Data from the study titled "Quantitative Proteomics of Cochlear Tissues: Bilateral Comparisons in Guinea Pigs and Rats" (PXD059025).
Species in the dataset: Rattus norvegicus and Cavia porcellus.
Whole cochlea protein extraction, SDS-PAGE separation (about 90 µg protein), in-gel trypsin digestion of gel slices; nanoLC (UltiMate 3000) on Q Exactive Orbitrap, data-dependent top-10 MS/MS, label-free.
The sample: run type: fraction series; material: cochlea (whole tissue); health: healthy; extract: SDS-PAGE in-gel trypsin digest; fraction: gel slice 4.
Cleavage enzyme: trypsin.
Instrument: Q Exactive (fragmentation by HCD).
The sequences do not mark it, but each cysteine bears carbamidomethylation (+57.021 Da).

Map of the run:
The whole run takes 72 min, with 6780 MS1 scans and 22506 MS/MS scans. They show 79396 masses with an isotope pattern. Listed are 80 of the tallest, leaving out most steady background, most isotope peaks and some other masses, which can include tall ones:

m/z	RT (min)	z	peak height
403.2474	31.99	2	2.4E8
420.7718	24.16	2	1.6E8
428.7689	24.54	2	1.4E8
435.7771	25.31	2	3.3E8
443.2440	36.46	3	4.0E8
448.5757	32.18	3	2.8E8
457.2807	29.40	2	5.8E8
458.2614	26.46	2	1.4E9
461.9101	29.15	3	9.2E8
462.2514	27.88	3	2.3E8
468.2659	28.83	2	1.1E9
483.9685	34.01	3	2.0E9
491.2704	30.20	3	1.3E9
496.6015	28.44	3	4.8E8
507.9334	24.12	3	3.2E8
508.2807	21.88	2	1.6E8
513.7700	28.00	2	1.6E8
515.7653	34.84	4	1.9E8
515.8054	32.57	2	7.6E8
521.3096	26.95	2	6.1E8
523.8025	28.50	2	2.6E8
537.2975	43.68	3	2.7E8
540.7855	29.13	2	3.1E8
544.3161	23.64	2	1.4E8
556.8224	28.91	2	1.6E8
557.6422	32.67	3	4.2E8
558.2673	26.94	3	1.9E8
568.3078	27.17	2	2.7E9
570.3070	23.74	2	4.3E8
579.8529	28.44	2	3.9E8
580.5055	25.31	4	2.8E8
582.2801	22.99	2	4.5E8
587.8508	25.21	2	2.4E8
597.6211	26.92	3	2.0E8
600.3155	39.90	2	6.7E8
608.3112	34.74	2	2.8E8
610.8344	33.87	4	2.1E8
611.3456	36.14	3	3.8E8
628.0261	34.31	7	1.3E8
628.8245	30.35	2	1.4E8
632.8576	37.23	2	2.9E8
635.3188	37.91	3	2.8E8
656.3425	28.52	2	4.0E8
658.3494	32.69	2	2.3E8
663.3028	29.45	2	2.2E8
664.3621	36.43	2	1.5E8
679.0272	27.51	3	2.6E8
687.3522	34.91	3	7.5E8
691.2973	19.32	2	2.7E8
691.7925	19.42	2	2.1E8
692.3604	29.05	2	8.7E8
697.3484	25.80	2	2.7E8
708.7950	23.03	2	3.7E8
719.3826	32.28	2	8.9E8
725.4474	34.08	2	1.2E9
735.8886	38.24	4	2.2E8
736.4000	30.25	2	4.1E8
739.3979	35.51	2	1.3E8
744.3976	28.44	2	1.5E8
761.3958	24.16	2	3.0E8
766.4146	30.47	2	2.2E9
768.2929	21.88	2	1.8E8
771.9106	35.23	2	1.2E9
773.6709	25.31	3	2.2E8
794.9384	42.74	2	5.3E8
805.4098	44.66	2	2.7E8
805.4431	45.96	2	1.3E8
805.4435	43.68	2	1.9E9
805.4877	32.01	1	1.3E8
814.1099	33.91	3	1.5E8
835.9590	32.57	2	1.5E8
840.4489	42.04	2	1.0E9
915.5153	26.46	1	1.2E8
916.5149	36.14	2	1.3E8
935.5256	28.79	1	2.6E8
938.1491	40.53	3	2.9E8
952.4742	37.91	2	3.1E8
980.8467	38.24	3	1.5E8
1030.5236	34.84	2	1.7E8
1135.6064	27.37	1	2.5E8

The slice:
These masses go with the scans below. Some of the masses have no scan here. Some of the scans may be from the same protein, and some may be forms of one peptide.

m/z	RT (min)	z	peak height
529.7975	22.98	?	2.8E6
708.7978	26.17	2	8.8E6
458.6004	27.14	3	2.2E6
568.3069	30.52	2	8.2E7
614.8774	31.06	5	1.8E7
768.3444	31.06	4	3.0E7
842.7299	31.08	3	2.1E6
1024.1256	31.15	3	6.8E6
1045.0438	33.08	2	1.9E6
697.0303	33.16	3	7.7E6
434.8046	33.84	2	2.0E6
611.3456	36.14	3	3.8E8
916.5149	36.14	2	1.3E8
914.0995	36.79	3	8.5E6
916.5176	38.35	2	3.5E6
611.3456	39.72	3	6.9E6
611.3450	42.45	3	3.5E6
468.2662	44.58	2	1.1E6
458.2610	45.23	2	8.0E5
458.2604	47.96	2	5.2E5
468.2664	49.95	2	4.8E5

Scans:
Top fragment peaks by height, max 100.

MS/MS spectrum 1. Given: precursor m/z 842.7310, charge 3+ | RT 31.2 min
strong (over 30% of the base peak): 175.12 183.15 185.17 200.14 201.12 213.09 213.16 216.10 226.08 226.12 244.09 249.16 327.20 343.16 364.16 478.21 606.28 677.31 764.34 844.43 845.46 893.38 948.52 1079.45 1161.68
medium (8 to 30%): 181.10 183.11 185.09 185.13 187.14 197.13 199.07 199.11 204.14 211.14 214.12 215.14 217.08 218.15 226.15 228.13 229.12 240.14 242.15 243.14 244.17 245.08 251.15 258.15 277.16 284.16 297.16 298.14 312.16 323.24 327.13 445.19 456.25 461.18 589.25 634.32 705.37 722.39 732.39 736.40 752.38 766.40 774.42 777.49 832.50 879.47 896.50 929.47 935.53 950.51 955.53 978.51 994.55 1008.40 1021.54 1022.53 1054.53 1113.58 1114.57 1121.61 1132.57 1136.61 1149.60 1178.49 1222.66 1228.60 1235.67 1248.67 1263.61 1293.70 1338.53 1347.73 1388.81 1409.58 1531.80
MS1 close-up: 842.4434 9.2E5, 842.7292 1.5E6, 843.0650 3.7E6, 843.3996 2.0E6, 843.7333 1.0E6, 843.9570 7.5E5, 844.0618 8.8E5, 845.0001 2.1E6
Assignment: LVNEVTDFAKACVADESAQNCGK
How sure: firm, 99%
Protein: Albumin (ALB, Q6WDN9)
Fragment assignments: 204.14 = y2 | 364.16 = y3 | 478.21 = y4 | 606.28 = y5 | 677.31 = y6 | 764.34 = y7 | 893.38 = y8 | 1008.40 = y9 | 1079.45 = y10 | 1178.49 = y11 | 1338.53 = y12 | 1409.58 = y13 | 213.16 = b2 | 327.20 = b3 | 456.25 = b4 | 461.18 = y4-17 | 589.25 = y5-17 | 185.17 = a2 | 343.16 = int(VNE) | 445.19 = int(EVTD)

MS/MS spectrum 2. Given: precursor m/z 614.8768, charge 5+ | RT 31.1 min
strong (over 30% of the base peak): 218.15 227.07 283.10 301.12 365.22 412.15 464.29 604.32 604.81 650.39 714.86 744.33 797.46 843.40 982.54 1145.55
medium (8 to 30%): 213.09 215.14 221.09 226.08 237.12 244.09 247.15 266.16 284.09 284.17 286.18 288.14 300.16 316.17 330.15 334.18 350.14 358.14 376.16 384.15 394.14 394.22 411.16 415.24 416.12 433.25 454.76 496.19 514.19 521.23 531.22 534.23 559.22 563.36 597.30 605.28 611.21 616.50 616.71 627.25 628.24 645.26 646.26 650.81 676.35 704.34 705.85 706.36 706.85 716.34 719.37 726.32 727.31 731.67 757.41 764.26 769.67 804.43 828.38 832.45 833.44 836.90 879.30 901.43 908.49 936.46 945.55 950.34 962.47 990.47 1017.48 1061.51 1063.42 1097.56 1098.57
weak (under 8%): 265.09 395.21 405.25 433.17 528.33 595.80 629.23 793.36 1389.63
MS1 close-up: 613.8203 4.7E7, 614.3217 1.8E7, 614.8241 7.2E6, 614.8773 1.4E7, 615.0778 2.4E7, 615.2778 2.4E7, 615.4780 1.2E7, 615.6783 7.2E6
Assignment: ETYGELADCCAKEDPDRVECFLQHK
How sure: good, 90%
Protein: Albumin (ALB, Q6WDN9)
Fragment assignments: 284.17 = y2 | 714.86 = y11^2 | 836.90 = y13^2 | 936.46 = y15^2 | 769.67 = y18^3 | 793.36 = y19^3 | 266.16 = y2-18 | 394.22 = y3-18 | 395.21 = y3-17 | 705.85 = y11-18^2 | 828.38 = y13-17^2 | 213.09 = b2-18 | 376.16 = b3-18 | 433.17 = b4-18
Probable second peptide in the scan: QDGQFSVVFAK/2 at m/z 613.32, with 218.15 = y2 | 244.09 = b2 | 301.12 = b3 | 365.22 = y3 | 464.29 = y4 | 563.36 = y5 | 650.39 = y6 | 797.46 = y7 | 982.54 = y9 | 1097.56 = y10

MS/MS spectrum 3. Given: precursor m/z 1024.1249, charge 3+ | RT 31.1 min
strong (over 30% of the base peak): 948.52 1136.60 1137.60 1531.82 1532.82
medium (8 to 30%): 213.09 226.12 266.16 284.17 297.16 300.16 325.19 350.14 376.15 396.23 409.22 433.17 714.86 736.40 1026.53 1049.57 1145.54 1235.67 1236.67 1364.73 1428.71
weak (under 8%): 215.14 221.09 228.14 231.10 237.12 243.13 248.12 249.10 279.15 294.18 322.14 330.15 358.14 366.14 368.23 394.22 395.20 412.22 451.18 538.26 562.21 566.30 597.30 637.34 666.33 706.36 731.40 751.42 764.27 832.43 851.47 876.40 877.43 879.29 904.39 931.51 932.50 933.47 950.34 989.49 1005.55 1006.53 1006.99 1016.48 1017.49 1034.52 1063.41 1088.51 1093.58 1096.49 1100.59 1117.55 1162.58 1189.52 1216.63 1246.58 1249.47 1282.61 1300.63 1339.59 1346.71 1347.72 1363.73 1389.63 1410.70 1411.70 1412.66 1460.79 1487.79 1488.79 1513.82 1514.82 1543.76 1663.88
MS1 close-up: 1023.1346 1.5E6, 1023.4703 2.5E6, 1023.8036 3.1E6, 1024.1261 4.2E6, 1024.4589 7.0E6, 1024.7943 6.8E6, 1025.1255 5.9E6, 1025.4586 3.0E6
Assignment: ETYGELADCCAKEDPDRVECFLQHK
How sure: firm, 99%
Protein: Albumin (ALB, Q6WDN9)
Fragment assignments: 284.17 = y2 | 412.22 = y3 | 832.43 = y6 | 1216.63 = y9 | 666.33 = y10^2 | 1428.71 = y11 | 714.86 = y11^2 | 1543.76 = y12 | 1016.48 = y16^2 | 1096.49 = y17^2 | 1189.52 = y19^2 | 231.10 = b2 | 451.18 = b4 | 266.16 = y2-18 | 395.20 = y3-17 | 1410.70 = y11-18 | 1411.70 = y11-17 | 213.09 = b2-18 | 376.15 = b3-18 | 433.17 = b4-18 | 562.21 = b5-18

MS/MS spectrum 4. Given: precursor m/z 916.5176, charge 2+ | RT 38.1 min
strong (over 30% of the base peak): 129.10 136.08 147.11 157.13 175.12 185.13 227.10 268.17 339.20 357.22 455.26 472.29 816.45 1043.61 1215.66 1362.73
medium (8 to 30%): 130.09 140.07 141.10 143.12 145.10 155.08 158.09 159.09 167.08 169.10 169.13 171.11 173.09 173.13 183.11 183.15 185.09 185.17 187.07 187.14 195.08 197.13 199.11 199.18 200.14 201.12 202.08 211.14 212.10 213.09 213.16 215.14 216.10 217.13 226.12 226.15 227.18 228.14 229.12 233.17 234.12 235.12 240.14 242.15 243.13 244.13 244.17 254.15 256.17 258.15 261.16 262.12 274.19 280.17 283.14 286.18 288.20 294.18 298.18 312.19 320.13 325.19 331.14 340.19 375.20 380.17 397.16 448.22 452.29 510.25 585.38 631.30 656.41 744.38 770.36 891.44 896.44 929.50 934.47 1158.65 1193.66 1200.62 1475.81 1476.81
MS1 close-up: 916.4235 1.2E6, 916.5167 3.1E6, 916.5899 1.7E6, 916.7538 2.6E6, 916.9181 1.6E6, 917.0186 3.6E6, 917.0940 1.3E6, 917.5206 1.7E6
Assignment: AIATLFGDKVCAIPSLR
How sure: firm, 99%
Protein: Albumin (ALB, Q6WDN9)
Fragment assignments: 175.12 = y1 | 288.20 = y2 | 472.29 = y4 | 585.38 = y5 | 656.41 = y6 | 816.45 = y7 | 1043.61 = y9 | 1158.65 = y10 | 1215.66 = y11 | 1362.73 = y12 | 1475.81 = y13 | 185.13 = b2 | 256.17 = b3 | 357.22 = b4 | 158.09 = y1-17 | 455.26 = y4-17 | 339.20 = b4-18 | 452.29 = b5-18 | 157.13 = a2 | 268.17 = int(IAT-18) | 280.17 = int(IPS-18) | 286.18 = int(IAT) | 298.18 = int(IPS) | 320.13 = int(FGD) | 331.14 = int(VCA) | 448.22 = int(FGDK) | 1476.81 = y13 13C

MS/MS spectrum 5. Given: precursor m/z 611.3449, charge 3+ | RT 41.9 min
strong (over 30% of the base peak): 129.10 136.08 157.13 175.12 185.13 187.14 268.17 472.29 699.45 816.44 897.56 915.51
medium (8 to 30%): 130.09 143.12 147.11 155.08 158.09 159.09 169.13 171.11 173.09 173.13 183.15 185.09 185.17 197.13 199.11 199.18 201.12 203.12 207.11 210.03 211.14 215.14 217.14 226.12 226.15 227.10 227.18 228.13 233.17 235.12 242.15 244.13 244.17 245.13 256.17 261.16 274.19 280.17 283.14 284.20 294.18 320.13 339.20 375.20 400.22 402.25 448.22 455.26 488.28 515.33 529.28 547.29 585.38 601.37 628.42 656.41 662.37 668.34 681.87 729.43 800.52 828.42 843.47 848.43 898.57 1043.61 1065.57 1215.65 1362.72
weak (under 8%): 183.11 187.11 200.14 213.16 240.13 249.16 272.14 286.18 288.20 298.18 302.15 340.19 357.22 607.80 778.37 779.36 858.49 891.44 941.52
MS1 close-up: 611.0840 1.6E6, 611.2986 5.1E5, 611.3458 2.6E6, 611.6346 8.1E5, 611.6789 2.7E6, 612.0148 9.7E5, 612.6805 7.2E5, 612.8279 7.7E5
Same neutral mass as scan 4, in a different charge state, but 4 min later. Recurring here: that scan's y2, y4, y5, y6, y7, y9, y11 and y12.
Assignment: AIATLFGDKVCAIPSLR
How sure: firm, 99%
Protein: Albumin (ALB, Q6WDN9)
Fragment assignments: 175.12 = y1 | 288.20 = y2 | 472.29 = y4 | 585.38 = y5 | 656.41 = y6 | 816.44 = y7 | 915.51 = y8 | 1043.61 = y9 | 1215.65 = y11 | 1362.72 = y12 | 681.87 = y12^2 | 185.13 = b2 | 256.17 = b3 | 357.22 = b4 | 158.09 = y1-17 | 455.26 = y4-17 | 228.13 = y4-17^2 | 339.20 = b4-18 | 157.13 = a2 | 268.17 = int(IAT-18) | 280.17 = int(IPS-18) | 286.18 = int(IAT) | 298.18 = int(IPS) | 320.13 = int(FGD) | 400.22 = int(GDKV) | 448.22 = int(FGDK)

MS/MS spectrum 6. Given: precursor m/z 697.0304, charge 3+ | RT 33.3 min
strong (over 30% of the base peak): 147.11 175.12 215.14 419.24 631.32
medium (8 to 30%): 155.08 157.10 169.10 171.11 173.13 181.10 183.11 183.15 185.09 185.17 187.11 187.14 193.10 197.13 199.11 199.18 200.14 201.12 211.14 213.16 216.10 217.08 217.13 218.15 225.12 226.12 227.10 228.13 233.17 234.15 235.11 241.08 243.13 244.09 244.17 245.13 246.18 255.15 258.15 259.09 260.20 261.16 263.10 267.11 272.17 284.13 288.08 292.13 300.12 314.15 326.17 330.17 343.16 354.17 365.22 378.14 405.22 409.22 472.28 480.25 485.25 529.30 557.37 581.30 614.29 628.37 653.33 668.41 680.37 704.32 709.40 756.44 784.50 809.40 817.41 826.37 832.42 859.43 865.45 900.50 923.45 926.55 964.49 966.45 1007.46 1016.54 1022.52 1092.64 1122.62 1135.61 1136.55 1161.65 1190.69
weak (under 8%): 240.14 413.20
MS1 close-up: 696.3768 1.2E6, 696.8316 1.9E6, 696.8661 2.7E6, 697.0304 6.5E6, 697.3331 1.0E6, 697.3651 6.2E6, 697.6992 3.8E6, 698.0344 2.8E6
Assignment: SPFEEHVKLVNEVTDFAK
How sure: firm, 99%
Protein: Albumin (ALB, Q6WDN9)
Fragment assignments: 147.11 = y1 | 218.15 = y2 | 365.22 = y3 | 183.11 = y3^2 | 480.25 = y4 | 581.30 = y5 | 680.37 = y6 | 809.40 = y7 | 923.45 = y8 | 1022.52 = y9 | 1135.61 = y10 | 185.09 = b2 | 826.37 = b7 | 200.14 = y2-18 | 201.12 = y2-17 | 314.15 = b3-18 | 157.10 = a2

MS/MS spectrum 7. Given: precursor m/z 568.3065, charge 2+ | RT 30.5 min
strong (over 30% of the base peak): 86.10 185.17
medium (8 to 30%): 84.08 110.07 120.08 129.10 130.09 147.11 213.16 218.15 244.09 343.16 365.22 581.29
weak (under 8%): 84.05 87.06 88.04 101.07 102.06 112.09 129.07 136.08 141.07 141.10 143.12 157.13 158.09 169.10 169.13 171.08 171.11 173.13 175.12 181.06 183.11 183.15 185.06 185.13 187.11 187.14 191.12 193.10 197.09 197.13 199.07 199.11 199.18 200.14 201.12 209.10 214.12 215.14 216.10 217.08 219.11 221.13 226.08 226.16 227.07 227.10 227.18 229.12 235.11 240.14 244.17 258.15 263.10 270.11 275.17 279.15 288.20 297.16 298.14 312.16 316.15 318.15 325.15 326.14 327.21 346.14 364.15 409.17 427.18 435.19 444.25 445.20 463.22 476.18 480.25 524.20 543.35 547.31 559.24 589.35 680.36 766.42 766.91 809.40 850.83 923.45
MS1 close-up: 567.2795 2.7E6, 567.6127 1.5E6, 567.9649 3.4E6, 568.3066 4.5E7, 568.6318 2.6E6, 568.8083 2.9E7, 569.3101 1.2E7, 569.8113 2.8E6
Relative to scan 6, this peptide measures about 953.47 Da lighter. Shared peaks include scan 6's y1, y2, y3, y4, y5, y6 and y8.
Assignment: LVNEVTDFAK
How sure: firm, 99%
Protein: Albumin (ALB, Q6WDN9)
Fragment assignments: 147.11 = y1 | 218.15 = y2 | 365.22 = y3 | 480.25 = y4 | 581.29 = y5 | 680.36 = y6 | 923.45 = y8 | 213.16 = b2 | 327.21 = b3 | 129.10 = y1-18 | 130.09 = y1-17 | 200.14 = y2-18 | 201.12 = y2-17 | 463.22 = y4-17 | 185.17 = a2 | 191.12 = int(FA-28) | 199.07 = int(TD-18) | 214.12 = int(VN) | 216.10 = int(NE-28) | 217.08 = int(TD) | 219.11 = int(FA) | 226.08 = int(NE-18) | 229.12 = int(EV) | 235.11 = int(DF-28) | 244.09 = int(NE) | 263.10 = int(DF) | 298.14 = int(VTD-18) | 316.15 = int(VTD) | 325.15 = int(VNE-18) | 343.16 = int(VNE) | 346.14 = int(TDF-18) | 364.15 = int(TDF) | 435.19 = int(TDFA) | 84.05 = imm E-18 | 84.08 = imm K-17 | 86.10 = imm L/I | 87.06 = imm N | 88.04 = imm D | 102.06 = imm E | 120.08 = imm F

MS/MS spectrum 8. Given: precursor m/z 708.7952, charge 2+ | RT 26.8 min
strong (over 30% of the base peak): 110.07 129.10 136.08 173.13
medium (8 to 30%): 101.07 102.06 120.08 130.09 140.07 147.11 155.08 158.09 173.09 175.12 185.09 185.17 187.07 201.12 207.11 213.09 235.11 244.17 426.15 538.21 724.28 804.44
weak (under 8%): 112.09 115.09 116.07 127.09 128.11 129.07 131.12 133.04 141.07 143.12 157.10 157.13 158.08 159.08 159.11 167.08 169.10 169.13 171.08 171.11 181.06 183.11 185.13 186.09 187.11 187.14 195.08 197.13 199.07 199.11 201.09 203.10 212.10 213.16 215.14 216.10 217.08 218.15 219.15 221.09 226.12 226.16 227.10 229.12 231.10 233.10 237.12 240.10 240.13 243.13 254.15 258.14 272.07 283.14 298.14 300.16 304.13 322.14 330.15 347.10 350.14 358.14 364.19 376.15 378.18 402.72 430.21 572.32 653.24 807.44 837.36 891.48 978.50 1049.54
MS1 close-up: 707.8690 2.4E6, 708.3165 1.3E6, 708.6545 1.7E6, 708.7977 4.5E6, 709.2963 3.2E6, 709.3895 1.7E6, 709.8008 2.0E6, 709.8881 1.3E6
Assignment: ETYGELADCCAK
How sure: firm, 99%
Protein: Albumin (ALB, Q6WDN9)
Fragment assignments: 147.11 = y1 | 218.15 = y2 | 378.18 = y3 | 538.21 = y4 | 653.24 = y5 | 724.28 = y6 | 837.36 = y7 | 231.10 = b2 | 129.10 = y1-18 | 130.09 = y1-17 | 201.12 = y2-17 | 213.09 = b2-18 | 376.15 = b3-18 | 102.06 = a1 | 203.10 = a2 | 300.16 = int(GEL) | 304.13 = int(TYG-18) | 322.14 = int(TYG) | 347.10 = int(ADC) | 350.14 = int(YGE) | 133.04 = imm C(cam) | 136.08 = imm Y

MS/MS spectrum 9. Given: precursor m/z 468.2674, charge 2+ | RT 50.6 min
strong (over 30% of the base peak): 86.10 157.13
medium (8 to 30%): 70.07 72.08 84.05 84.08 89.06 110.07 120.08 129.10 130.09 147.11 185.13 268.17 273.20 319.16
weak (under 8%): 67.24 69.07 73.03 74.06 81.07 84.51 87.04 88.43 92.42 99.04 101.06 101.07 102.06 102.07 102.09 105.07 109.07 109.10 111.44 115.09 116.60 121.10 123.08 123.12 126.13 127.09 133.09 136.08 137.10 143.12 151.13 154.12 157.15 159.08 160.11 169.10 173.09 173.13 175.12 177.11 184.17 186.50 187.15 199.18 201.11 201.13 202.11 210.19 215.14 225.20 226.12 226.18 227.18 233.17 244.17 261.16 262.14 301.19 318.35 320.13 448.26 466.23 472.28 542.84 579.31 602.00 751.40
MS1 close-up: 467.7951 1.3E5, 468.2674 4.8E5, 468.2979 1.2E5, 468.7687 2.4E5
Compared with scan 5, the neutral mass is about 896.49 Da lighter. The peaks in common include scan 5's b2. Shifted by that mass: that scan's y9 to 147.11 (y1 here), y11 to 319.16 (y3 here), y12 to 466.23 (y4 here).
Assignment: AIATLFGDK
How sure: firm, 99%
Protein: Albumin (ALB, Q6WDN9)
Fragment assignments: 147.11 = y1 | 262.14 = y2 | 319.16 = y3 | 466.23 = y4 | 579.31 = y5 | 751.40 = y7 | 185.13 = b2 | 129.10 = y1-18 | 130.09 = y1-17 | 157.13 = a2 | 173.09 = int(AT) | 187.15 = int(TL-28) | 215.14 = int(TL) | 233.17 = int(LF-28) | 261.16 = int(LF) | 320.13 = int(FGD) | 74.06 = imm T | 84.08 = imm K-17 | 86.10 = imm L/I | 120.08 = imm F

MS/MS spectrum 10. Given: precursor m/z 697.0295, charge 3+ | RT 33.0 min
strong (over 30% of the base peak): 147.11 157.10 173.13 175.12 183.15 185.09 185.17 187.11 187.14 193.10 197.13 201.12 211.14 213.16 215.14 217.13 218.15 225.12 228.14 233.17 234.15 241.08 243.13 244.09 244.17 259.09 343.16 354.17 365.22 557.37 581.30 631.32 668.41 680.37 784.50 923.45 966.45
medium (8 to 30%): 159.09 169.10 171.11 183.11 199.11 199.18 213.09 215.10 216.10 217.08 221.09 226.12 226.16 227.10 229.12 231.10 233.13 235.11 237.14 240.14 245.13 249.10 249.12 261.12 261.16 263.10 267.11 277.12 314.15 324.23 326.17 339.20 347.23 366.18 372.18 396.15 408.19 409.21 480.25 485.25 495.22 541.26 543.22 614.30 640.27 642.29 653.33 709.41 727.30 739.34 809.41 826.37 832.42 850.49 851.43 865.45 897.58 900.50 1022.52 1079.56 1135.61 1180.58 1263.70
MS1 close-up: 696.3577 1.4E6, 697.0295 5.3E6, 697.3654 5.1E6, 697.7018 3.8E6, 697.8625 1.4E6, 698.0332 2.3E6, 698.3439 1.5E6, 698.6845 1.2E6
Same precursor as scan 6 and at about the same time. Recurring here: that scan's y3^2, y4, y5, y6, y7, y8, y9 and y10.
Assignment: SPFEEHVKLVNEVTDFAK
How sure: firm, 99%
Protein: Albumin (ALB, Q6WDN9)
Fragment assignments: 147.11 = y1 | 218.15 = y2 | 365.22 = y3 | 183.11 = y3^2 | 480.25 = y4 | 581.30 = y5 | 680.37 = y6 | 809.41 = y7 | 923.45 = y8 | 1022.52 = y9 | 1135.61 = y10 | 1263.70 = y11 | 185.09 = b2 | 727.30 = b6 | 826.37 = b7 | 201.12 = y2-17 | 314.15 = b3-18 | 157.10 = a2 | 343.16 = int(VNE) | 366.18 = int(EHV) | 396.15 = int(EEH) | 495.22 = int(EEHV) | 543.22 = int(FEEH) | 739.34 = int(PFEEHV)

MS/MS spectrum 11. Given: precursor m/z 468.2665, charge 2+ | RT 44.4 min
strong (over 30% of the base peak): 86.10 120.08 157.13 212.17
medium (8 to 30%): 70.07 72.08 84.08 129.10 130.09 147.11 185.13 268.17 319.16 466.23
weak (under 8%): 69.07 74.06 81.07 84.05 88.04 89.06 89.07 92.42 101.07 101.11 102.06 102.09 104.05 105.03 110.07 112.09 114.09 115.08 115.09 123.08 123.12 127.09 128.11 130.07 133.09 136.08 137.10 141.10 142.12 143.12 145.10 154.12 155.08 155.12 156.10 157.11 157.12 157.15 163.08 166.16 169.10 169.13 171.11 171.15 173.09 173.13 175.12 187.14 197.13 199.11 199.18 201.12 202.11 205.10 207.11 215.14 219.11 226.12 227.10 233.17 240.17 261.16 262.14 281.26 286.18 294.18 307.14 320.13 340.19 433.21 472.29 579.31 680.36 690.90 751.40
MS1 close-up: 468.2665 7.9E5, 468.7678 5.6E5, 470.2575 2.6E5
Same precursor as scan 9, but 6 min earlier. Recurring here: that scan's b2, y1, y2, y3, y4, y5 and y7.
Assignment: AIATLFGDK
How sure: firm, 99%
Protein: Albumin (ALB, Q6WDN9)
Fragment assignments: 147.11 = y1 | 262.14 = y2 | 319.16 = y3 | 466.23 = y4 | 579.31 = y5 | 680.36 = y6 | 751.40 = y7 | 185.13 = b2 | 129.10 = y1-18 | 130.09 = y1-17 | 157.13 = a2 | 145.10 = int(AT-28) | 155.08 = int(AT-18) | 173.09 = int(AT) | 205.10 = int(FG) | 233.17 = int(LF-28) | 261.16 = int(LF) | 268.17 = int(IAT-18) | 286.18 = int(IAT) | 320.13 = int(FGD) | 433.21 = int(LFGD) | 74.06 = imm T | 84.08 = imm K-17 | 86.10 = imm L/I | 88.04 = imm D | 101.11 = imm K | 120.08 = imm F

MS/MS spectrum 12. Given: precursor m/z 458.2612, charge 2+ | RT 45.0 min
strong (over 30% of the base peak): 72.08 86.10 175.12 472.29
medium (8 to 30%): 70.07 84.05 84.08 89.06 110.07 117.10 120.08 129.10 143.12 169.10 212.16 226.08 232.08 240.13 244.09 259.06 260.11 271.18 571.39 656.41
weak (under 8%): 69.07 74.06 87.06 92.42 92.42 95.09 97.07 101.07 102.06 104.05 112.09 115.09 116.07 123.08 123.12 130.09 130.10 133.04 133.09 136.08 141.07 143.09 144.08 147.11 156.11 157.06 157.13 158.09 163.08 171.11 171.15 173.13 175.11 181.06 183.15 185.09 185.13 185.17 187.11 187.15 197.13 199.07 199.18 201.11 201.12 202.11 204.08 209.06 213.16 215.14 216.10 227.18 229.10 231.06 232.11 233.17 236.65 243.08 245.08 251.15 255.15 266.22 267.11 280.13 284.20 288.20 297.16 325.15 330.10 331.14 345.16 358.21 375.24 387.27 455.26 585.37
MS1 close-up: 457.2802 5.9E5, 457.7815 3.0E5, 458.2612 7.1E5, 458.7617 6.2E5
Against scan 5, this peptide measures about 916.51 Da lighter. The peaks in common include scan 5's y1, y2, y4, y5 and y6.
Assignment: VCAIPSLR
How sure: firm, 99%
Protein: Albumin (ALB, Q6WDN9)
Fragment assignments: 175.12 = y1 | 288.20 = y2 | 375.24 = y3 | 472.29 = y4 | 236.65 = y4^2 | 585.37 = y5 | 656.41 = y6 | 260.11 = b2 | 331.14 = b3 | 158.09 = y1-17 | 271.18 = y2-17 | 358.21 = y3-17 | 455.26 = y4-17 | 232.11 = a2 | 157.13 = int(AI-28) | 173.13 = int(SL-28) | 185.09 = int(PS) | 185.13 = int(AI) | 201.12 = int(SL) | 204.08 = int(CA-28) | 232.08 = int(CA) | 345.16 = int(CAI) | 70.07 = imm P | 72.08 = imm V | 86.10 = imm L/I | 112.09 = imm R-17 | 133.04 = imm C(cam)

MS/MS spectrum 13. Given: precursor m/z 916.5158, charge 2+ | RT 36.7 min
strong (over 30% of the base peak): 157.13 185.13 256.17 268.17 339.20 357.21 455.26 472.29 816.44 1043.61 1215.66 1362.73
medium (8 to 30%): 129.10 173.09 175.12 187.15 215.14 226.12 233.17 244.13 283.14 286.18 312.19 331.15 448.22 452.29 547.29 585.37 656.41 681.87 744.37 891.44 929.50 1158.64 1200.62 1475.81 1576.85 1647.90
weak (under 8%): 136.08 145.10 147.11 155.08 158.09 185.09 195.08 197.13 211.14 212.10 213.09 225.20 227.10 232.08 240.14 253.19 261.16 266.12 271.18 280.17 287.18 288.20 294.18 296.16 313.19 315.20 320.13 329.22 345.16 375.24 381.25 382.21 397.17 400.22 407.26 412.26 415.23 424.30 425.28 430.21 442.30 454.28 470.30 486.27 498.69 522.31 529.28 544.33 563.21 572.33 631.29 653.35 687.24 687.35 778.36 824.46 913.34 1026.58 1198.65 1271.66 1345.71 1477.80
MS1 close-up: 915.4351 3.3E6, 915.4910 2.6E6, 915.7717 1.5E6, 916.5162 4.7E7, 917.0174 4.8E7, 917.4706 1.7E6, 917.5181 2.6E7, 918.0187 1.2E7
Same precursor as scan 4. Recurring here: scan 4's y5, y6, y7, y9, y10, y11, y12 and y13.
Assignment: AIATLFGDKVCAIPSLR
How sure: firm, 99%
Protein: Albumin (ALB, Q6WDN9)
Fragment assignments: 175.12 = y1 | 288.20 = y2 | 375.24 = y3 | 472.29 = y4 | 585.37 = y5 | 656.41 = y6 | 816.44 = y7 | 1043.61 = y9 | 522.31 = y9^2 | 1158.64 = y10 | 1215.66 = y11 | 1362.73 = y12 | 681.87 = y12^2 | 1475.81 = y13 | 1576.85 = y14 | 1647.90 = y15 | 185.13 = b2 | 256.17 = b3 | 357.21 = b4 | 470.30 = b5 | 158.09 = y1-17 | 271.18 = y2-17 | 454.28 = y4-18 | 455.26 = y4-17 | 1026.58 = y9-17 | 339.20 = b4-18 | 452.29 = b5-18 | 157.13 = a2 | 329.22 = a4 | 442.30 = a5 | 145.10 = int(AT-28) | 155.08 = int(AT-18) | 173.09 = int(AT) | 185.09 = int(PS) | 187.15 = int(TL-28) | 197.13 = int(TL-18) | 211.14 = int(IP) | 215.14 = int(TL) | 232.08 = int(CA) | 233.17 = int(LF-28) | 244.13 = int(DK) | 261.16 = int(LF) | 268.17 = int(IAT-18) | 286.18 = int(IAT) | 320.13 = int(FGD) | 331.15 = int(VCA) | 345.16 = int(CAI) | 400.22 = int(GDKV) | 448.22 = int(FGDK)

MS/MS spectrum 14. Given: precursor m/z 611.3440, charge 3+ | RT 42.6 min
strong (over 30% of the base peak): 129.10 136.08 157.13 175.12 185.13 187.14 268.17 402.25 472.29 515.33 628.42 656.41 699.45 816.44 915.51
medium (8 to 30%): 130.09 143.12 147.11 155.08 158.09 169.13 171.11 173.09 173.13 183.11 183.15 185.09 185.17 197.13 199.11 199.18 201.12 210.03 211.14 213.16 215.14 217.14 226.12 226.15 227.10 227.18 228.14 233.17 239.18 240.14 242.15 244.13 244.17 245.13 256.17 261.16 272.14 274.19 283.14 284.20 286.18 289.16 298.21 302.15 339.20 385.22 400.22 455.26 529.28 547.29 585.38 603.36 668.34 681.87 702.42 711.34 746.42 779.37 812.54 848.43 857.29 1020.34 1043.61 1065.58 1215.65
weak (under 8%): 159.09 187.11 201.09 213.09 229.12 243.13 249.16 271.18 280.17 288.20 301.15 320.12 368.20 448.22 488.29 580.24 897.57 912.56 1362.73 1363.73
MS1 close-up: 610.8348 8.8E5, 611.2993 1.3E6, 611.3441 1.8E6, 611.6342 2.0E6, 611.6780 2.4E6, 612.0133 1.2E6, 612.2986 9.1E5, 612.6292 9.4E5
Same precursor as scan 5. Recurring here: that scan's y5, y6, y7, y8, y9, y11, y12 and y12^2.
Assignment: AIATLFGDKVCAIPSLR
How sure: firm, 99%
Protein: Albumin (ALB, Q6WDN9)
Fragment assignments: 175.12 = y1 | 288.20 = y2 | 472.29 = y4 | 585.38 = y5 | 656.41 = y6 | 816.44 = y7 | 915.51 = y8 | 1043.61 = y9 | 1215.65 = y11 | 1362.73 = y12 | 681.87 = y12^2 | 185.13 = b2 | 256.17 = b3 | 158.09 = y1-17 | 271.18 = y2-17 | 455.26 = y4-17 | 228.14 = y4-17^2 | 339.20 = b4-18 | 157.13 = a2 | 268.17 = int(IAT-18) | 286.18 = int(IAT) | 301.15 = int(GDK) | 320.12 = int(FGD) | 400.22 = int(GDKV) | 448.22 = int(FGDK) | 1363.73 = y12 13C

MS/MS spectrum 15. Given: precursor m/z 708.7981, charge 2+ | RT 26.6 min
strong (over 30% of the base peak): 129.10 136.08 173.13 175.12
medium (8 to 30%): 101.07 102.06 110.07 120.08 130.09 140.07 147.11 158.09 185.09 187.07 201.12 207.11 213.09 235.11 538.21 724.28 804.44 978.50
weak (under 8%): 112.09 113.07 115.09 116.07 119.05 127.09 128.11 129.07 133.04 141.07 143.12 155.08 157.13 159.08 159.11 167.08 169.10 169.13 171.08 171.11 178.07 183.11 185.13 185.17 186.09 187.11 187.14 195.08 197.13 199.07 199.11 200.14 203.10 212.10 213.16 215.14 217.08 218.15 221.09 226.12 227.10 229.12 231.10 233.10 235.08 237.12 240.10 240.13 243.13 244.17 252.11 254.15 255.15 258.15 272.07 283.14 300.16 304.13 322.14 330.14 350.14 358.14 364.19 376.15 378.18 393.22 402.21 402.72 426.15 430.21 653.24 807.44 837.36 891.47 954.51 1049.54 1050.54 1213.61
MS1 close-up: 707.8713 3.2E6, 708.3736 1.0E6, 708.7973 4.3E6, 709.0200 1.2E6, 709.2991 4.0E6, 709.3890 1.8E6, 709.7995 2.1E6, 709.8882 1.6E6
The same precursor as scan 8 and at about the same time. Shared peaks include that scan's b2, y1, y2, y3, y4, y5, y6 and y7.
Assignment: ETYGELADCCAK
How sure: firm, 99%
Protein: Albumin (ALB, Q6WDN9)
Fragment assignments: 147.11 = y1 | 218.15 = y2 | 378.18 = y3 | 538.21 = y4 | 653.24 = y5 | 724.28 = y6 | 837.36 = y7 | 231.10 = b2 | 129.10 = y1-18 | 130.09 = y1-17 | 200.14 = y2-18 | 201.12 = y2-17 | 213.09 = b2-18 | 376.15 = b3-18 | 102.06 = a1 | 203.10 = a2 | 300.16 = int(GEL) | 304.13 = int(TYG-18) | 322.14 = int(TYG) | 350.14 = int(YGE) | 133.04 = imm C(cam) | 136.08 = imm Y

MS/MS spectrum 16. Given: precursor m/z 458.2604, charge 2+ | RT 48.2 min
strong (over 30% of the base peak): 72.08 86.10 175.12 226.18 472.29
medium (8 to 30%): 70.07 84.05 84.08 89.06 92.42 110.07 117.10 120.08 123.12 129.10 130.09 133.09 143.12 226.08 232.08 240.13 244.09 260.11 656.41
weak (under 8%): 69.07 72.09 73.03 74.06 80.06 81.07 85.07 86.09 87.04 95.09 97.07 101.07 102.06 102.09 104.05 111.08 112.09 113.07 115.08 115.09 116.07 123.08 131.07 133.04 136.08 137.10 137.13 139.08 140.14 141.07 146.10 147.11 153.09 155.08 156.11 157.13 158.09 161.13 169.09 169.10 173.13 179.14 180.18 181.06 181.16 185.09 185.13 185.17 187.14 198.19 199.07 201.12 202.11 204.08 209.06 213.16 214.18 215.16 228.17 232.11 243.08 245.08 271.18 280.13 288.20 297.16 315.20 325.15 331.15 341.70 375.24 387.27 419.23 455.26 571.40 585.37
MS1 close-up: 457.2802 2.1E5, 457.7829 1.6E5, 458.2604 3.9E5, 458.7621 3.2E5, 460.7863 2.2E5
The same precursor as scan 12, but 3 min later. The peaks in common include that scan's b2, b3, y1, y2, y3, y4, y5 and y6.
Assignment: VCAIPSLR
How sure: firm, 99%
Protein: Albumin (ALB, Q6WDN9)
Fragment assignments: 175.12 = y1 | 288.20 = y2 | 375.24 = y3 | 472.29 = y4 | 585.37 = y5 | 656.41 = y6 | 260.11 = b2 | 331.15 = b3 | 158.09 = y1-17 | 271.18 = y2-17 | 455.26 = y4-17 | 232.11 = a2 | 70.07 = imm P | 72.08 = imm V | 86.10 = imm L/I | 112.09 = imm R-17 | 133.04 = imm C(cam)

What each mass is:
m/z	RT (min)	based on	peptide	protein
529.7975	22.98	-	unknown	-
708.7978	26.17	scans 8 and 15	ETYGELADCCAK	ALB
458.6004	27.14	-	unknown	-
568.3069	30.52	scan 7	LVNEVTDFAK	ALB
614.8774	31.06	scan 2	ETYGELADCCAKEDPDRVECFLQHK	ALB
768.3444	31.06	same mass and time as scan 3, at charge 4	ETYGELADCCAKEDPDRVECFLQHK	ALB
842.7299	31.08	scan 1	LVNEVTDFAKACVADESAQNCGK	ALB
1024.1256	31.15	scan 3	ETYGELADCCAKEDPDRVECFLQHK	ALB
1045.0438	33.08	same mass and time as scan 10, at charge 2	SPFEEHVKLVNEVTDFAK	ALB
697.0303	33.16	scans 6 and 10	SPFEEHVKLVNEVTDFAK	ALB
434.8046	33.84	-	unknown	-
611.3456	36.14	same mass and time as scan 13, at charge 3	AIATLFGDKVCAIPSLR	ALB
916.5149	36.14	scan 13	AIATLFGDKVCAIPSLR	ALB
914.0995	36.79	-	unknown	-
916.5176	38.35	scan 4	AIATLFGDKVCAIPSLR	ALB
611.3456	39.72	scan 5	AIATLFGDKVCAIPSLR	ALB
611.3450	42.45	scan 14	AIATLFGDKVCAIPSLR	ALB
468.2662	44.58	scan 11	AIATLFGDK	ALB
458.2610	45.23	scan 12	VCAIPSLR	ALB
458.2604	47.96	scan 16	VCAIPSLR	ALB
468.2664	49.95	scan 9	AIATLFGDK	ALB

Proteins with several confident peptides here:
- Scans 1, 2, 3, 4, 5, 6, 7, 8, 9, 10, 11, 12, 13, 14, 15 and 16: 8 peptides of Albumin (ALB, Q6WDN9). These scans cover residues 58-130 of its 608 residues.